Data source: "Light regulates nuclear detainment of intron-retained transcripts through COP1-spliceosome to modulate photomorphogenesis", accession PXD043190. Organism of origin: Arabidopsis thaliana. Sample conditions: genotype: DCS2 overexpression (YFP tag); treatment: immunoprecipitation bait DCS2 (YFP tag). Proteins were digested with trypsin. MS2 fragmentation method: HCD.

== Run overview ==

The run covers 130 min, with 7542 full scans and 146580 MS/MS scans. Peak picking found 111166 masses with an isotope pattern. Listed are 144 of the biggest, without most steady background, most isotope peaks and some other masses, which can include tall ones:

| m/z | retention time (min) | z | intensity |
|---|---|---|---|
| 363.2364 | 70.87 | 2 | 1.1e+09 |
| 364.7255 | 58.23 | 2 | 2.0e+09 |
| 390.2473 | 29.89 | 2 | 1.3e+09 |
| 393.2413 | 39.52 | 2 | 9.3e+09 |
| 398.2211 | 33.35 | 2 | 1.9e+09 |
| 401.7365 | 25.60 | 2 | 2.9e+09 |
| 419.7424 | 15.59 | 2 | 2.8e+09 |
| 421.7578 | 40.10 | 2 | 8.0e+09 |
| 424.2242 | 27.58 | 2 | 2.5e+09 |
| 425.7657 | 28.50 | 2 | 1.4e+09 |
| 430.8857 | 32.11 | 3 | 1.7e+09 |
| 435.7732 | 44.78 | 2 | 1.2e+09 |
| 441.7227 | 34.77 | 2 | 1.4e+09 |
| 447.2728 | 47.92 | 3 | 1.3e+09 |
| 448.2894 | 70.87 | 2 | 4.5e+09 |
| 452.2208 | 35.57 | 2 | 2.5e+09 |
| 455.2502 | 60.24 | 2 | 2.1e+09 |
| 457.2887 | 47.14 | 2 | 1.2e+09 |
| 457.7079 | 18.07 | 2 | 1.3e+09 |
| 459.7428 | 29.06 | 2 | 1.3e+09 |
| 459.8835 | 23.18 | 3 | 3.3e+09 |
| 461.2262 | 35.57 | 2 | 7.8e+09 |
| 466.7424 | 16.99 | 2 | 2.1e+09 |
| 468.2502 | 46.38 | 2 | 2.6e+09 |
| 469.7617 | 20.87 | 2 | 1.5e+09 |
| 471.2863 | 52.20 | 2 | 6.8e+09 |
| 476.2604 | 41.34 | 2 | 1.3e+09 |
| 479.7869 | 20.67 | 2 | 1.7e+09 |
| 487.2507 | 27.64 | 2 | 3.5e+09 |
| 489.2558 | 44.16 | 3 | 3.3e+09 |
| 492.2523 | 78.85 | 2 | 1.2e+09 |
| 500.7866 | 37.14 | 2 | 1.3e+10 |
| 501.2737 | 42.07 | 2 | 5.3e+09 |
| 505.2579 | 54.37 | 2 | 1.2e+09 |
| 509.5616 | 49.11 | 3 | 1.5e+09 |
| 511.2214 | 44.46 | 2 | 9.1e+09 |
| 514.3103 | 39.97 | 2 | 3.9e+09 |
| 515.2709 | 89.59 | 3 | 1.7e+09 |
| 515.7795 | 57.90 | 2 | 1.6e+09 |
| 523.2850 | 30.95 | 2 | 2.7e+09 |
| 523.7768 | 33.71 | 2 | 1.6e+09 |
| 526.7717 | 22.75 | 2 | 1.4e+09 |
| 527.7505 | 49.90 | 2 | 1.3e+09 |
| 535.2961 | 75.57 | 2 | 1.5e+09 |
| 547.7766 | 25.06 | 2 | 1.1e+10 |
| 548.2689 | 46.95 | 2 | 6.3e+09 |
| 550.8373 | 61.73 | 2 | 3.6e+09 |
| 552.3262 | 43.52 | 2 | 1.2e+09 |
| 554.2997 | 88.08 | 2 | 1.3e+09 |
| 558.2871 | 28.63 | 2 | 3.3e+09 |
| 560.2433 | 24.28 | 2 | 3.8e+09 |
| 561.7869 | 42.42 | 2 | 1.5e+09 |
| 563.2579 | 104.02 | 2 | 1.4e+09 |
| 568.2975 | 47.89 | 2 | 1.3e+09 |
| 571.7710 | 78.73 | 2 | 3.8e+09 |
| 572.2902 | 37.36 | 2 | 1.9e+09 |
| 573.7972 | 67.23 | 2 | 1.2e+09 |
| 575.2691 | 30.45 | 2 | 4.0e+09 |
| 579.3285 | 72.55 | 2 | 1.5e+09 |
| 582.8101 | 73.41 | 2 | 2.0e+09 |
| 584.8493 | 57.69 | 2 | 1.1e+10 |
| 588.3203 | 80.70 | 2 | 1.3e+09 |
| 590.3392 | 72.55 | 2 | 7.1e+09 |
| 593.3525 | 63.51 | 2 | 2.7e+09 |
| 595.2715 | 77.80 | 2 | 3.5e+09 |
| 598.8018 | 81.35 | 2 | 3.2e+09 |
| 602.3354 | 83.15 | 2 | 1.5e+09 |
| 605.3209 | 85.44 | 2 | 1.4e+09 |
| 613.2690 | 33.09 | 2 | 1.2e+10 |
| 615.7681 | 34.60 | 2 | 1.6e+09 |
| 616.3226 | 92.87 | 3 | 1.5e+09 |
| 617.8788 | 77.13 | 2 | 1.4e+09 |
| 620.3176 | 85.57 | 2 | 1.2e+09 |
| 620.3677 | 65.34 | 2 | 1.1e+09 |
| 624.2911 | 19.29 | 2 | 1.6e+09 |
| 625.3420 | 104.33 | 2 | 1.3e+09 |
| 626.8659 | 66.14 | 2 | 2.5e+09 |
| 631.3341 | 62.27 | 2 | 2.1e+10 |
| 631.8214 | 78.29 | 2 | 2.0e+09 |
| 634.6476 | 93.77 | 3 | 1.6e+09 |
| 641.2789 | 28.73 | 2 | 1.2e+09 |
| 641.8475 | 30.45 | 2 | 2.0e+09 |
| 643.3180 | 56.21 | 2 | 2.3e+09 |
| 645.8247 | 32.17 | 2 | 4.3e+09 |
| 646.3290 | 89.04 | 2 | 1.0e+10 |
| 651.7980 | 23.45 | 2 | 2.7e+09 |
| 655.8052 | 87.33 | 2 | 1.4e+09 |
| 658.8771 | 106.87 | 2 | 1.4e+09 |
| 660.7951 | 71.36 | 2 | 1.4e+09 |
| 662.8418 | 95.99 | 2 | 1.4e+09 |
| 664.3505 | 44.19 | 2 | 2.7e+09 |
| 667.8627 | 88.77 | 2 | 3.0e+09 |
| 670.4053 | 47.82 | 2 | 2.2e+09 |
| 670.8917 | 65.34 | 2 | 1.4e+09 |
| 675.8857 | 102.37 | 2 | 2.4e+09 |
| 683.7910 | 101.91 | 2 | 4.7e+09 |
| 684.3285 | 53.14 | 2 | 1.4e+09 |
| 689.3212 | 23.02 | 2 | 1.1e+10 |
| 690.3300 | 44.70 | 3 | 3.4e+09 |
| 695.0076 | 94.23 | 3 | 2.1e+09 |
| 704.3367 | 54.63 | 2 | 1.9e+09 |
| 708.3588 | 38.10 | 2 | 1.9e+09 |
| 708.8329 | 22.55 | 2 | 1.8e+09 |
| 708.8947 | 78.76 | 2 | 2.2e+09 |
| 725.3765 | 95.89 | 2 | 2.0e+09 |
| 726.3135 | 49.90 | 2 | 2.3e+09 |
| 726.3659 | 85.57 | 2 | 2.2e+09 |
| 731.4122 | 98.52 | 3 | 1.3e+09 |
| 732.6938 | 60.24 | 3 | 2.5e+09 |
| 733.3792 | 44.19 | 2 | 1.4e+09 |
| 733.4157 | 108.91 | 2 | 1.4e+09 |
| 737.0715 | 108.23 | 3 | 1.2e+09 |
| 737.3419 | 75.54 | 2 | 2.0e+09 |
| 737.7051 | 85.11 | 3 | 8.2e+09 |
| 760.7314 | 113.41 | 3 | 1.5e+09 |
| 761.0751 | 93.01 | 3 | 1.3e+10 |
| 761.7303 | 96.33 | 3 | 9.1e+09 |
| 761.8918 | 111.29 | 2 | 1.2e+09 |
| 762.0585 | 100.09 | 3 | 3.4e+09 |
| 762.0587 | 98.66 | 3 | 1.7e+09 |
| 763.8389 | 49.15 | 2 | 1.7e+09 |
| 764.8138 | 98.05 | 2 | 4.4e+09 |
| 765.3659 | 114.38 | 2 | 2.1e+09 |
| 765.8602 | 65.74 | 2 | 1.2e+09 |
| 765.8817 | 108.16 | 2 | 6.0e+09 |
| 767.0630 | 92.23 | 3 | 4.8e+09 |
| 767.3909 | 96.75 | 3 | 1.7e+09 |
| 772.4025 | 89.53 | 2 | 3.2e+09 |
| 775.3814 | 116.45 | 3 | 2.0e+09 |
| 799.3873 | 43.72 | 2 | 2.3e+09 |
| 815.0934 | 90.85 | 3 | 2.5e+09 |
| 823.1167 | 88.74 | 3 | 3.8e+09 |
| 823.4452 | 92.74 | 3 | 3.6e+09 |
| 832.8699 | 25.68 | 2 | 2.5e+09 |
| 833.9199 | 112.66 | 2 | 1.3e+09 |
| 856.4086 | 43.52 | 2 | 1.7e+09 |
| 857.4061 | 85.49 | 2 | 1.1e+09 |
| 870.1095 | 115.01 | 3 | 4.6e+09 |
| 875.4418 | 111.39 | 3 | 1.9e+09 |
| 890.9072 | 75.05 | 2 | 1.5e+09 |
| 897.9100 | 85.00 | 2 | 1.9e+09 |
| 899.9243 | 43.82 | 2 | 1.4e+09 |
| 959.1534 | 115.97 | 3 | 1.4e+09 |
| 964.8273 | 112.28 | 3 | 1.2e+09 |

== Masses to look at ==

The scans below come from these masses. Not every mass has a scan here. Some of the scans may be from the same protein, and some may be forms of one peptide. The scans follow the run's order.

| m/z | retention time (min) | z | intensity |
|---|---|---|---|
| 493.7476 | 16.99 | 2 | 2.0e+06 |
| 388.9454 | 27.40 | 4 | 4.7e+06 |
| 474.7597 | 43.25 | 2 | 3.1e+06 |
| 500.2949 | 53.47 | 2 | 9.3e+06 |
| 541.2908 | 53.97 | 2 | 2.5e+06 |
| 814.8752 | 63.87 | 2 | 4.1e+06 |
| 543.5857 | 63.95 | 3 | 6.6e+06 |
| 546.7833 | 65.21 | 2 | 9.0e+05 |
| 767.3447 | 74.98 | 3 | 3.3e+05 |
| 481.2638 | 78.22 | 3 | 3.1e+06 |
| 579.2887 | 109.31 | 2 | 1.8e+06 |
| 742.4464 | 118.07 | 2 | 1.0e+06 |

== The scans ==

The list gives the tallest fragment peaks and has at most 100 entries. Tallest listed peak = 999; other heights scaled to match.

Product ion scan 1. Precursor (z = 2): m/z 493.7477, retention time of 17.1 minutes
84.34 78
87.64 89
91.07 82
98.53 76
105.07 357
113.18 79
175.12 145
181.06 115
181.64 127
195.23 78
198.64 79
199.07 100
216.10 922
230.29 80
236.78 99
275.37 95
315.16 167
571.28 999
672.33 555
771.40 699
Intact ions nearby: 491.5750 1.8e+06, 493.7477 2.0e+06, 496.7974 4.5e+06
Rank 1: SQVTPSPDR
Confidence: 99%
Next best: n/a
Peak identities: {"175.12": "y1", "199.07": "b2-NH3", "216.10": "b2", "315.16": "b3", "571.28": "y5", "672.33": "y6", "771.40": "y7"}

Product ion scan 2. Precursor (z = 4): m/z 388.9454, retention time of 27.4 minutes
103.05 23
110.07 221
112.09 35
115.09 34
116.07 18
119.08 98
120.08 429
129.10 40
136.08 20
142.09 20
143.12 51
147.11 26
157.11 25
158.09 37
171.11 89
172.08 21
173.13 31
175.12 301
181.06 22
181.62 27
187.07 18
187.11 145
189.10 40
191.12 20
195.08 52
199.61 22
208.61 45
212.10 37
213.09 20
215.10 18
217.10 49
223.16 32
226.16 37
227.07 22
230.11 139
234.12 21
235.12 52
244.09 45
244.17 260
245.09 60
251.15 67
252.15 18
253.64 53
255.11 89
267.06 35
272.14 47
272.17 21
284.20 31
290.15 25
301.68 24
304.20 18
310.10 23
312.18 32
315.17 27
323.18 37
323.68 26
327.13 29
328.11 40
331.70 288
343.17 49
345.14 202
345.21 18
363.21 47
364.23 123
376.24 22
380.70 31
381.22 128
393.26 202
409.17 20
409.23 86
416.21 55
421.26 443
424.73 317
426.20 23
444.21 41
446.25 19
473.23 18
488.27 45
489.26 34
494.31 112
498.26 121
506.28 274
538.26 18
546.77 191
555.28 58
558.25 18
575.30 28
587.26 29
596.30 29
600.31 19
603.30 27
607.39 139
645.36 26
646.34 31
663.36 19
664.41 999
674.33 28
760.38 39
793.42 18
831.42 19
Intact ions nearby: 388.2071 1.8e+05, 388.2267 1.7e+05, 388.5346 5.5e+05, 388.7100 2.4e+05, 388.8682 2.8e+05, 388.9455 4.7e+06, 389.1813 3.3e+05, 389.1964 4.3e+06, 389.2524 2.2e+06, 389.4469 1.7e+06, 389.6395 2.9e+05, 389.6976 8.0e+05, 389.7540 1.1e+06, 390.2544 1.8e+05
Rank 1: TQDVNFADRPPHR
Confidence: 99%
Next best: n/a
Peak identities: {"110.07": "imm(H)", "112.09": "imm(R-NH3)", "120.08": "imm(F)", "157.11": "y1-H2O", "158.09": "y1-NH3", "175.12": "y1", "187.07": "int. AD", "187.11": "int. DV-CO", "212.10": "b2-H2O", "213.09": "b2-NH3", "215.10": "int. DV", "230.11": "b2", "235.12": "int. PH", "244.09": "int. QD", "253.64": "y4^2+", "272.14": "int. DR", "312.18": "y2", "323.18": "y5-NH3^2+", "327.13": "b3-H2O", "328.11": "b3-NH3", "331.70": "y5^2+", "343.17": "int. ADR", "345.14": "b3", "380.70": "y6-NH3^2+", "409.23": "y3", "416.21": "y7-NH3^2+", "424.73": "y7^2+", "426.20": "b4-H2O", "444.21": "b4", "488.27": "y4-H2O", "489.26": "y4-NH3", "498.26": "y8^2+", "506.28": "y4", "546.77": "y9-NH3^2+", "555.28": "y9^2+", "558.25": "b5", "596.30": "y10-NH3^2+", "645.36": "y5-NH3", "760.38": "y6-NH3", "831.42": "y7-NH3"}

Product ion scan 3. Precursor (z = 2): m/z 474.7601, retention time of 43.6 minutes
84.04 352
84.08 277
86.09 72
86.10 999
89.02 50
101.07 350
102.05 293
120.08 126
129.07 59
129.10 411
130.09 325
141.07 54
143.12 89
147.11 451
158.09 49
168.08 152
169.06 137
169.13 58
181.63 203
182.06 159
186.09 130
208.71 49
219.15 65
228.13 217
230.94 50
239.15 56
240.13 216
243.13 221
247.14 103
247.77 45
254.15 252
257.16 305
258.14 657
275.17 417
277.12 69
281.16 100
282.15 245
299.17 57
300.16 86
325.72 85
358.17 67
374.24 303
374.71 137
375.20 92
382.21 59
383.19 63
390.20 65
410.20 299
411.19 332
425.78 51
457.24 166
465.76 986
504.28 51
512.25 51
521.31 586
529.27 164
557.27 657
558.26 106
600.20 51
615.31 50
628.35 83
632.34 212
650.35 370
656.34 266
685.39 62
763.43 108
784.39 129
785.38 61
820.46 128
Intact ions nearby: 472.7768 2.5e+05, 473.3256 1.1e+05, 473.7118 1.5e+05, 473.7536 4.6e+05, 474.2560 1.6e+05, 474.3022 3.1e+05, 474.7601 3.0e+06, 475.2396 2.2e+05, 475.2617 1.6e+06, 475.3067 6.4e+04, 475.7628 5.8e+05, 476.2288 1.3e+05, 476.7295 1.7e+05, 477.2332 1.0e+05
Rank 1: QGLEFVQK
Confidence: 99%
Next best: n/a
Peak identities: {"84.04": "imm(E-H2O)", "84.08": "imm(K-NH3)", "86.10": "imm(L/I)", "101.07": "a1", "102.05": "imm(E)", "120.08": "imm(F)", "129.10": "y1-H2O", "130.09": "y1-NH3", "147.11": "y1", "158.09": "a2", "168.08": "b2-H2O", "169.06": "b2-NH3", "186.09": "b2", "219.15": "int. FV-CO", "228.13": "int. VQ", "243.13": "int. LE", "247.14": "int. FV", "257.16": "y2-H2O", "258.14": "y2-NH3", "275.17": "y2", "277.12": "int. EF", "281.16": "b3-H2O", "282.15": "b3-NH3", "299.17": "b3", "300.16": "int. GLE", "374.24": "y3", "375.20": "int. FVQ", "390.20": "int. LEF", "410.20": "b4-H2O", "411.19": "b4-NH3", "465.76": "precursor-H2O^2+", "504.28": "y4-NH3", "521.31": "y4", "557.27": "b5-H2O", "558.26": "b5-NH3", "632.34": "y5-H2O", "650.35": "y5", "656.34": "b6-H2O", "763.43": "y6", "784.39": "b7-H2O", "785.38": "b7-NH3", "820.46": "y7"}

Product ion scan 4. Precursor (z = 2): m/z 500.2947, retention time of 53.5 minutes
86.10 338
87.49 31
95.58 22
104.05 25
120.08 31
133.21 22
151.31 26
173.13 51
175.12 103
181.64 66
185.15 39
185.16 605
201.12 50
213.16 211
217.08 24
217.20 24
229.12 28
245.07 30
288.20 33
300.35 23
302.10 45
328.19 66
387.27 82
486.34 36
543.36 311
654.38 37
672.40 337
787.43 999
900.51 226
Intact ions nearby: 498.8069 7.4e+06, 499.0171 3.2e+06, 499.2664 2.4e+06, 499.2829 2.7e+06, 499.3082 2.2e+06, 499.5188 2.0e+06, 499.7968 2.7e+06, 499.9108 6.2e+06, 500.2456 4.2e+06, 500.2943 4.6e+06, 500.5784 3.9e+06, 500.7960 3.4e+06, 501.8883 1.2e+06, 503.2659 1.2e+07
Rank 1: VLDEGVVIR
Confidence: 99%
Next best: n/a
Peak identities: {"86.10": "imm(L/I)", "175.12": "y1", "185.16": "a2", "201.12": "int. LD-CO", "213.16": "b2", "217.08": "int. DE-CO", "229.12": "int. LD", "245.07": "int. DE", "288.20": "y2", "302.10": "int. DEG", "328.19": "b3", "387.27": "y3", "486.34": "y4", "543.36": "y5", "654.38": "y6-H2O", "672.40": "y6", "787.43": "y7", "900.51": "y8"}

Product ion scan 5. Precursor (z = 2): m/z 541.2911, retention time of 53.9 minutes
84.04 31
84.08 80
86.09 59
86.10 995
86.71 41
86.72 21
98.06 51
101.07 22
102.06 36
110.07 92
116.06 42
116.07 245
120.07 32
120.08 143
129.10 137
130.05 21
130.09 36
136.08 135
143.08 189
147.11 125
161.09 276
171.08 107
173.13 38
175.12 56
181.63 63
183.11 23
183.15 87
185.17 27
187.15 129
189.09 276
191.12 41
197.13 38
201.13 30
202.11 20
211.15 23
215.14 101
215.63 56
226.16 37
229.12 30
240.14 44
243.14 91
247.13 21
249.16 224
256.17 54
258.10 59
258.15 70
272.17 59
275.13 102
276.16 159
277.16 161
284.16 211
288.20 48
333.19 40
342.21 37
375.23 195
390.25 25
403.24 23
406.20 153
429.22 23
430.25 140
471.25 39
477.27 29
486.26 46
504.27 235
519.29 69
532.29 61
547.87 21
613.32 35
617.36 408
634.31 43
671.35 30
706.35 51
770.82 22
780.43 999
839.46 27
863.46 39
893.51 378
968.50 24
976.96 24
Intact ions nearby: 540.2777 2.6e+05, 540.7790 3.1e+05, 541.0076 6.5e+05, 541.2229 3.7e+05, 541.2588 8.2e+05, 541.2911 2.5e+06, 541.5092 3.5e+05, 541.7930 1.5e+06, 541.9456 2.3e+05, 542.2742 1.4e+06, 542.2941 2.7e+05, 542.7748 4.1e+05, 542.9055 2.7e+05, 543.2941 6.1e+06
Rank 1: STIYLEVEK
Confidence: 99%
Next best: n/a
Peak identities: {"84.04": "imm(E-H2O)", "84.08": "imm(K-NH3)", "86.10": "imm(L/I)", "102.06": "imm(E)", "129.10": "y1-H2O", "130.09": "y1-NH3", "136.08": "imm(Y)", "147.11": "y1", "161.09": "a2", "171.08": "b2-H2O", "187.15": "int. TI-CO", "189.09": "b2", "197.13": "int. TI-H2O", "201.13": "int. EV-CO", "215.14": "int. TI", "229.12": "int. EV", "243.14": "int. LE", "249.16": "int. IY-CO", "258.15": "y2-H2O", "276.16": "y2", "277.16": "int. IY", "284.16": "b3-H2O", "342.21": "int. LEV", "375.23": "y3", "390.25": "int. IYL", "406.20": "int. YLE", "471.25": "int. LEVE", "486.26": "y4-H2O", "504.27": "y4", "519.29": "int. IYLE", "532.29": "precursor-H2O^2+", "617.36": "y5", "780.43": "y6", "893.51": "y7"}

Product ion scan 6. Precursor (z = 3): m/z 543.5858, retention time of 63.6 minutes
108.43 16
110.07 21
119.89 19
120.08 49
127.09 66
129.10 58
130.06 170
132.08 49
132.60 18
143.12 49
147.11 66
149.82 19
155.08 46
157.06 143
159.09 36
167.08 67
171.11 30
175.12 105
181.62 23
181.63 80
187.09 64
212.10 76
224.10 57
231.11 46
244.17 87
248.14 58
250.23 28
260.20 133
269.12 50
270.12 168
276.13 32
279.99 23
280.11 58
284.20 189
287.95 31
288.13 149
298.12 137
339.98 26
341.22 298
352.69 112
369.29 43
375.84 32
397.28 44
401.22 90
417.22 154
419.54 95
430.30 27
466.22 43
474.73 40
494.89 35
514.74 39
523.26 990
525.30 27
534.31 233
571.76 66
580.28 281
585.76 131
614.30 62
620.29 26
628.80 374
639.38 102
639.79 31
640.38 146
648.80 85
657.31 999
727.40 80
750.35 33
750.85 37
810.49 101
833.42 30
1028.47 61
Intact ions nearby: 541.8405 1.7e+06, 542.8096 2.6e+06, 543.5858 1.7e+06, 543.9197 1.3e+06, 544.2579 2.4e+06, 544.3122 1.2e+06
Rank 1: EWGPNPDEFRPER
Confidence: 99%
Next best: n/a
Peak identities: {"120.08": "imm(F)", "127.09": "int. GP-CO", "155.08": "int. GP", "159.09": "imm(W)", "175.12": "y1", "212.10": "int. PN", "269.12": "int. GPN", "288.13": "a2", "298.12": "b2-H2O", "352.69": "y5^2+", "401.22": "y3", "417.22": "y6^2+", "419.54": "y10^3+", "466.22": "y7-NH3^2+", "474.73": "y7^2+", "514.74": "y8-NH3^2+", "523.26": "y8^2+", "571.76": "y9-NH3^2+", "580.28": "y9^2+", "620.29": "y10-NH3^2+", "628.80": "y10^2+", "648.80": "y11-NH3^2+", "657.31": "y11^2+", "750.35": "y12^2+", "750.85": "y12^2+ iso1", "833.42": "y6"}

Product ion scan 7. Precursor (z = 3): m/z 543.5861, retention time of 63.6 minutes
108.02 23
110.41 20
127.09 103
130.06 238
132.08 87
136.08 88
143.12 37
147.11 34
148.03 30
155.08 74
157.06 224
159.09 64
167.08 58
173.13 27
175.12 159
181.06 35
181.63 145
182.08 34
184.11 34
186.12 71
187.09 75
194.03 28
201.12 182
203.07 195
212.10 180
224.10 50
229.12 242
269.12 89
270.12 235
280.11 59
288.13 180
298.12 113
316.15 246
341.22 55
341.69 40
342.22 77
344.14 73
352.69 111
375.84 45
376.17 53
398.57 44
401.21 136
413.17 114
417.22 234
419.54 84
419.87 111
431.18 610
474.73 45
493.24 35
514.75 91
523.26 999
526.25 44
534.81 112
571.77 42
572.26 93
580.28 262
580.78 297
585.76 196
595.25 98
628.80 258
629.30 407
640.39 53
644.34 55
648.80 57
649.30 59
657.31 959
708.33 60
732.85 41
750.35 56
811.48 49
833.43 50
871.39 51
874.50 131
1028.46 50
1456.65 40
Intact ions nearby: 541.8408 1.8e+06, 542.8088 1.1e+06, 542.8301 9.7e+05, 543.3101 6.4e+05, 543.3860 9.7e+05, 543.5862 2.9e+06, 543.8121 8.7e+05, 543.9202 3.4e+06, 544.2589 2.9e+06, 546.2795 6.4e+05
The same precursor as scan 6 and at about the same time. Shared peaks include scan 6's y6, y6^2+, y7^2+, y8^2+, y9^2+, y10^2+, y10^3+ and y11^2+.
Rank 1: EWGPNPDEFRPER
Confidence: 99%
Next best: n/a
Peak identities: {"159.09": "imm(W)", "175.12": "y1", "269.12": "int. GPN", "288.13": "a2", "298.12": "b2-H2O", "352.69": "y5^2+", "401.21": "y3", "417.22": "y6^2+", "419.54": "y10^3+", "419.87": "y10^3+ iso1", "474.73": "y7^2+", "523.26": "y8^2+", "580.28": "y9^2+", "580.78": "y9^2+ iso1", "628.80": "y10^2+", "648.80": "y11-NH3^2+", "649.30": "y11-NH3^2+ iso1", "657.31": "y11^2+", "833.43": "y6"}

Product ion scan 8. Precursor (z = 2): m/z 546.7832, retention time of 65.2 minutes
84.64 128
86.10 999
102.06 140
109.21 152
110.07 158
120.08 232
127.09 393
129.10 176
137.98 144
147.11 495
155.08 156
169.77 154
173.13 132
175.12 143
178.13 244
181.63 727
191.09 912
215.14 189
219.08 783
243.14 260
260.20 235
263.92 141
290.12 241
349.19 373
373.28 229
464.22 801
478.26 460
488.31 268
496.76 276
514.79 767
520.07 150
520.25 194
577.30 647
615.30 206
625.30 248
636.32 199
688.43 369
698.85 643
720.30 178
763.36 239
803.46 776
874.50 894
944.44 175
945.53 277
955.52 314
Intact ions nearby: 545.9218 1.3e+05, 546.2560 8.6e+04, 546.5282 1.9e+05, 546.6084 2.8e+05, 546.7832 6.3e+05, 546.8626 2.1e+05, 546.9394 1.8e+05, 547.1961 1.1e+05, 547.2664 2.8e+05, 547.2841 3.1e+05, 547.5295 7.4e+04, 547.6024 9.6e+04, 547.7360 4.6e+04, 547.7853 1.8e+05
Rank 1: M[Oxidation]AADSLDLLK
Confidence: 99%
Next best: n/a
Peak identities: {"86.10": "imm(L/I)", "129.10": "y1-H2O", "147.11": "y1", "155.08": "b2-CH4SO", "191.09": "a2", "219.08": "b2", "260.20": "y2", "290.12": "b3", "373.28": "y3", "488.31": "y4", "514.79": "precursor-CH4SO^2+", "688.43": "y6", "720.30": "b7", "803.46": "y7", "874.50": "y8", "945.53": "y9"}

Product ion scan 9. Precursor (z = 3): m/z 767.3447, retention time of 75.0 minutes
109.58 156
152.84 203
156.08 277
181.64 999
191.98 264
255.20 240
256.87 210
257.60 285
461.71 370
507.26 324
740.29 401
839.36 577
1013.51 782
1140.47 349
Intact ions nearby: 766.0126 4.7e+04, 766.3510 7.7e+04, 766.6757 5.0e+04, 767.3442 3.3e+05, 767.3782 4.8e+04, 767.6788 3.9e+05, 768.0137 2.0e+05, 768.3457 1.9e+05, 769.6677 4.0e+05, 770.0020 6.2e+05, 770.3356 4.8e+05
Rank 1: DGSSHQGAVTSMEPNEGTFVLH
Confidence: 60%
Next best: another sequence or form (prob. 40%)
Peak identities: {"156.08": "y1", "461.71": "b10-H2O^2+", "740.29": "b8", "839.36": "b9", "1013.51": "y9", "1140.47": "b12-H2O"}

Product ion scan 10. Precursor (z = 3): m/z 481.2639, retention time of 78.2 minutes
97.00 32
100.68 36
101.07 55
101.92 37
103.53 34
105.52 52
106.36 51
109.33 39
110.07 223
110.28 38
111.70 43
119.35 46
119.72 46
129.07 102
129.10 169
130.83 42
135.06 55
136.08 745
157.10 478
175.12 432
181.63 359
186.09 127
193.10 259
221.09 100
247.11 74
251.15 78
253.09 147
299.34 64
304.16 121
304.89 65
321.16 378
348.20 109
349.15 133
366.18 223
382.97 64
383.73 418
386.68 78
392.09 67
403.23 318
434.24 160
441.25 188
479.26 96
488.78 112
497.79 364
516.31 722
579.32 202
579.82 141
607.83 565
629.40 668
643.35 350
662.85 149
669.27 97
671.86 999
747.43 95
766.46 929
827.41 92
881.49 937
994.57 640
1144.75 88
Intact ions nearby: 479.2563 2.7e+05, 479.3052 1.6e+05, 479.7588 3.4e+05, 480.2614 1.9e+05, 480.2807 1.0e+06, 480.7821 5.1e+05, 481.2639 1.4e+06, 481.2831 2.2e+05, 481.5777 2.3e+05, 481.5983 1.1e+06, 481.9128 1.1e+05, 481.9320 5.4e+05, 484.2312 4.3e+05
Rank 1: VGAGYLDHLIVER
Confidence: 99%
Next best: n/a
Peak identities: {"101.07": "int. GA-CO", "110.07": "imm(H)", "129.07": "int. GA", "129.10": "a2", "136.08": "imm(Y)", "157.10": "b2", "175.12": "y1", "186.09": "int. GAG", "193.10": "int. GY-CO", "221.09": "int. GY", "251.15": "int. HL", "253.09": "int. DH", "304.16": "y2", "349.15": "int. GAGY", "366.18": "int. LDH", "383.73": "y6^2+", "403.23": "y3", "441.25": "y7^2+", "479.26": "int. LDHL", "488.78": "y8-H2O^2+", "497.79": "y8^2+", "516.31": "y4", "579.32": "y9^2+", "607.83": "y10^2+", "629.40": "y5", "643.35": "y11^2+", "662.85": "y12-H2O^2+", "671.86": "y12^2+", "766.46": "y6", "881.49": "y7", "994.57": "y8"}

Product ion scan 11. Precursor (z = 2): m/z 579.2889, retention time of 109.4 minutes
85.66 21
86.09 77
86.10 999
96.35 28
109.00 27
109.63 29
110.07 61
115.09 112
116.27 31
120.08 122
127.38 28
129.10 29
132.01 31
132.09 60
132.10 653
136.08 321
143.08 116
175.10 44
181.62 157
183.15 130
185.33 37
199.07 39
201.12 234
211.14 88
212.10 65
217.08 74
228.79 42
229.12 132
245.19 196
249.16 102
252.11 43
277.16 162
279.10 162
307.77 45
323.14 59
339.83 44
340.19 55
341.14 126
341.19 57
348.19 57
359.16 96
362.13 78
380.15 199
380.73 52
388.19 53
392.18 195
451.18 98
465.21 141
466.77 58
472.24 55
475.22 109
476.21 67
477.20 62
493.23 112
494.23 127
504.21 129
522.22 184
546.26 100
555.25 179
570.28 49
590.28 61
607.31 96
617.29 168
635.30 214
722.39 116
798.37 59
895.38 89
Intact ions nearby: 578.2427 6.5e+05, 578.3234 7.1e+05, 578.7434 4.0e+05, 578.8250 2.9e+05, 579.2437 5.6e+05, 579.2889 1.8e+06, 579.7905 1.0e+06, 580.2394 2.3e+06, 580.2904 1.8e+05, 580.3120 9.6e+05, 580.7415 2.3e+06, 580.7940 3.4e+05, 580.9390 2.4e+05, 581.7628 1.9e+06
Rank 1: AASEYLYDIL
Confidence: 99%
Next best: n/a
Peak identities: {"86.10": "imm(L/I)", "115.09": "a2", "132.10": "y1", "136.08": "imm(Y)", "143.08": "b2", "199.07": "int. SE-H2O", "201.12": "int. DI-CO", "212.10": "b3-H2O", "217.08": "int. SE", "229.12": "int. DI", "245.19": "y2", "249.16": "int. YL-CO", "277.16": "int. YL", "279.10": "int. YD", "341.14": "b4-H2O", "359.16": "b4", "362.13": "int. SEY-H2O", "380.15": "int. SEY", "392.18": "int. LYD", "451.18": "int. ASEY", "493.23": "int. SEYL", "494.23": "a5", "504.21": "b5-H2O", "522.22": "b5", "555.25": "int. YLYD", "570.28": "precursor-H2O^2+", "607.31": "a6", "617.29": "b6-H2O", "635.30": "b6", "798.37": "b7", "895.38": "b8-H2O"}

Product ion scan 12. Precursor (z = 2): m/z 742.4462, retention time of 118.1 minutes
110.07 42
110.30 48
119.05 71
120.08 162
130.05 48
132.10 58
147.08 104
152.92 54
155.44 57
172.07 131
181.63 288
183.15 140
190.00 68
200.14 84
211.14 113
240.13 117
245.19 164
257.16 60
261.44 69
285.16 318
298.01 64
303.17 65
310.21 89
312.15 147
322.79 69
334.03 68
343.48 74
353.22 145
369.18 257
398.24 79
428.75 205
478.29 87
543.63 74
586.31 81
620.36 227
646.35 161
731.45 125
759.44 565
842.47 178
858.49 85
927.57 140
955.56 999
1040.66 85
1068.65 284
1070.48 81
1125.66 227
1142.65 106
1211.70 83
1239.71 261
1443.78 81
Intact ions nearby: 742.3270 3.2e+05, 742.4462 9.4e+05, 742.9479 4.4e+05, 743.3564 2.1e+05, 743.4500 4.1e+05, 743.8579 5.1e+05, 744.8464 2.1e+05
Rank 1: LPPGPSPLPVIGNLL
Confidence: 98%
Next best: n/a
Peak identities: {"132.10": "y1", "172.07": "int. GN", "183.15": "a2", "211.14": "b2", "245.19": "y2", "285.16": "int. IGN", "310.21": "int. LPV", "646.35": "b7", "731.45": "a8", "759.44": "b8", "927.57": "a10", "955.56": "b10", "1068.65": "b11", "1125.66": "b12", "1239.71": "b13"}

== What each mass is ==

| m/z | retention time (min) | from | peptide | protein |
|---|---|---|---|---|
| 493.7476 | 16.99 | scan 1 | SQVTPSPDR | GAMMACAL2 |
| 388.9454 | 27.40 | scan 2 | TQDVNFADRPPHR | CYP83A1 |
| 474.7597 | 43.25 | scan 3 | QGLEFVQK | MSF3.15 |
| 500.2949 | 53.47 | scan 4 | VLDEGVVIR | AIM1 |
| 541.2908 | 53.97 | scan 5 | STIYLEVEK | GAMMACAL2 |
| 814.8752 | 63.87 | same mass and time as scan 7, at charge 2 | EWGPNPDEFRPER | CYP83A1 |
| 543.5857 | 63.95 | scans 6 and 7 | EWGPNPDEFRPER | CYP83A1 |
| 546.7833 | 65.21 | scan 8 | M[Oxidation]AADSLDLLK | HISN1B |
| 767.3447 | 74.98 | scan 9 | DGSSHQGAVTSMEPNEGTFVLH (uncertain) | MSF3.15, if the peptide is right |
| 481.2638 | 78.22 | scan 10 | VGAGYLDHLIVER | VPS41 |
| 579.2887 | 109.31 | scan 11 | AASEYLYDIL | MSF3.15 |
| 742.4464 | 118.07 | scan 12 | LPPGPSPLPVIGNLL | CYP83A1 |

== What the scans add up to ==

- Scans 1 and 5: 2 peptides of Gamma carbonic anhydrase-like 2, mitochondrial (GAMMACAL2, Q9SMN1). These scans cover residues 43-51 and 239-247 of its 256 residues.
- Scans 2, 6, 7 and 12: 3 peptides of Cytochrome P450 83A1 (CYP83A1, P48421). These scans cover residues 30-44, 90-102 and 405-417 of its 502 residues.
- Scans 3 and 11: 2 peptides of Signal recognition particle receptor subunit beta (MSF3.15, A0A1P8AY88). These scans cover residues 27-34 and 161-170 of its 270 residues. Scan 9 may belong here too.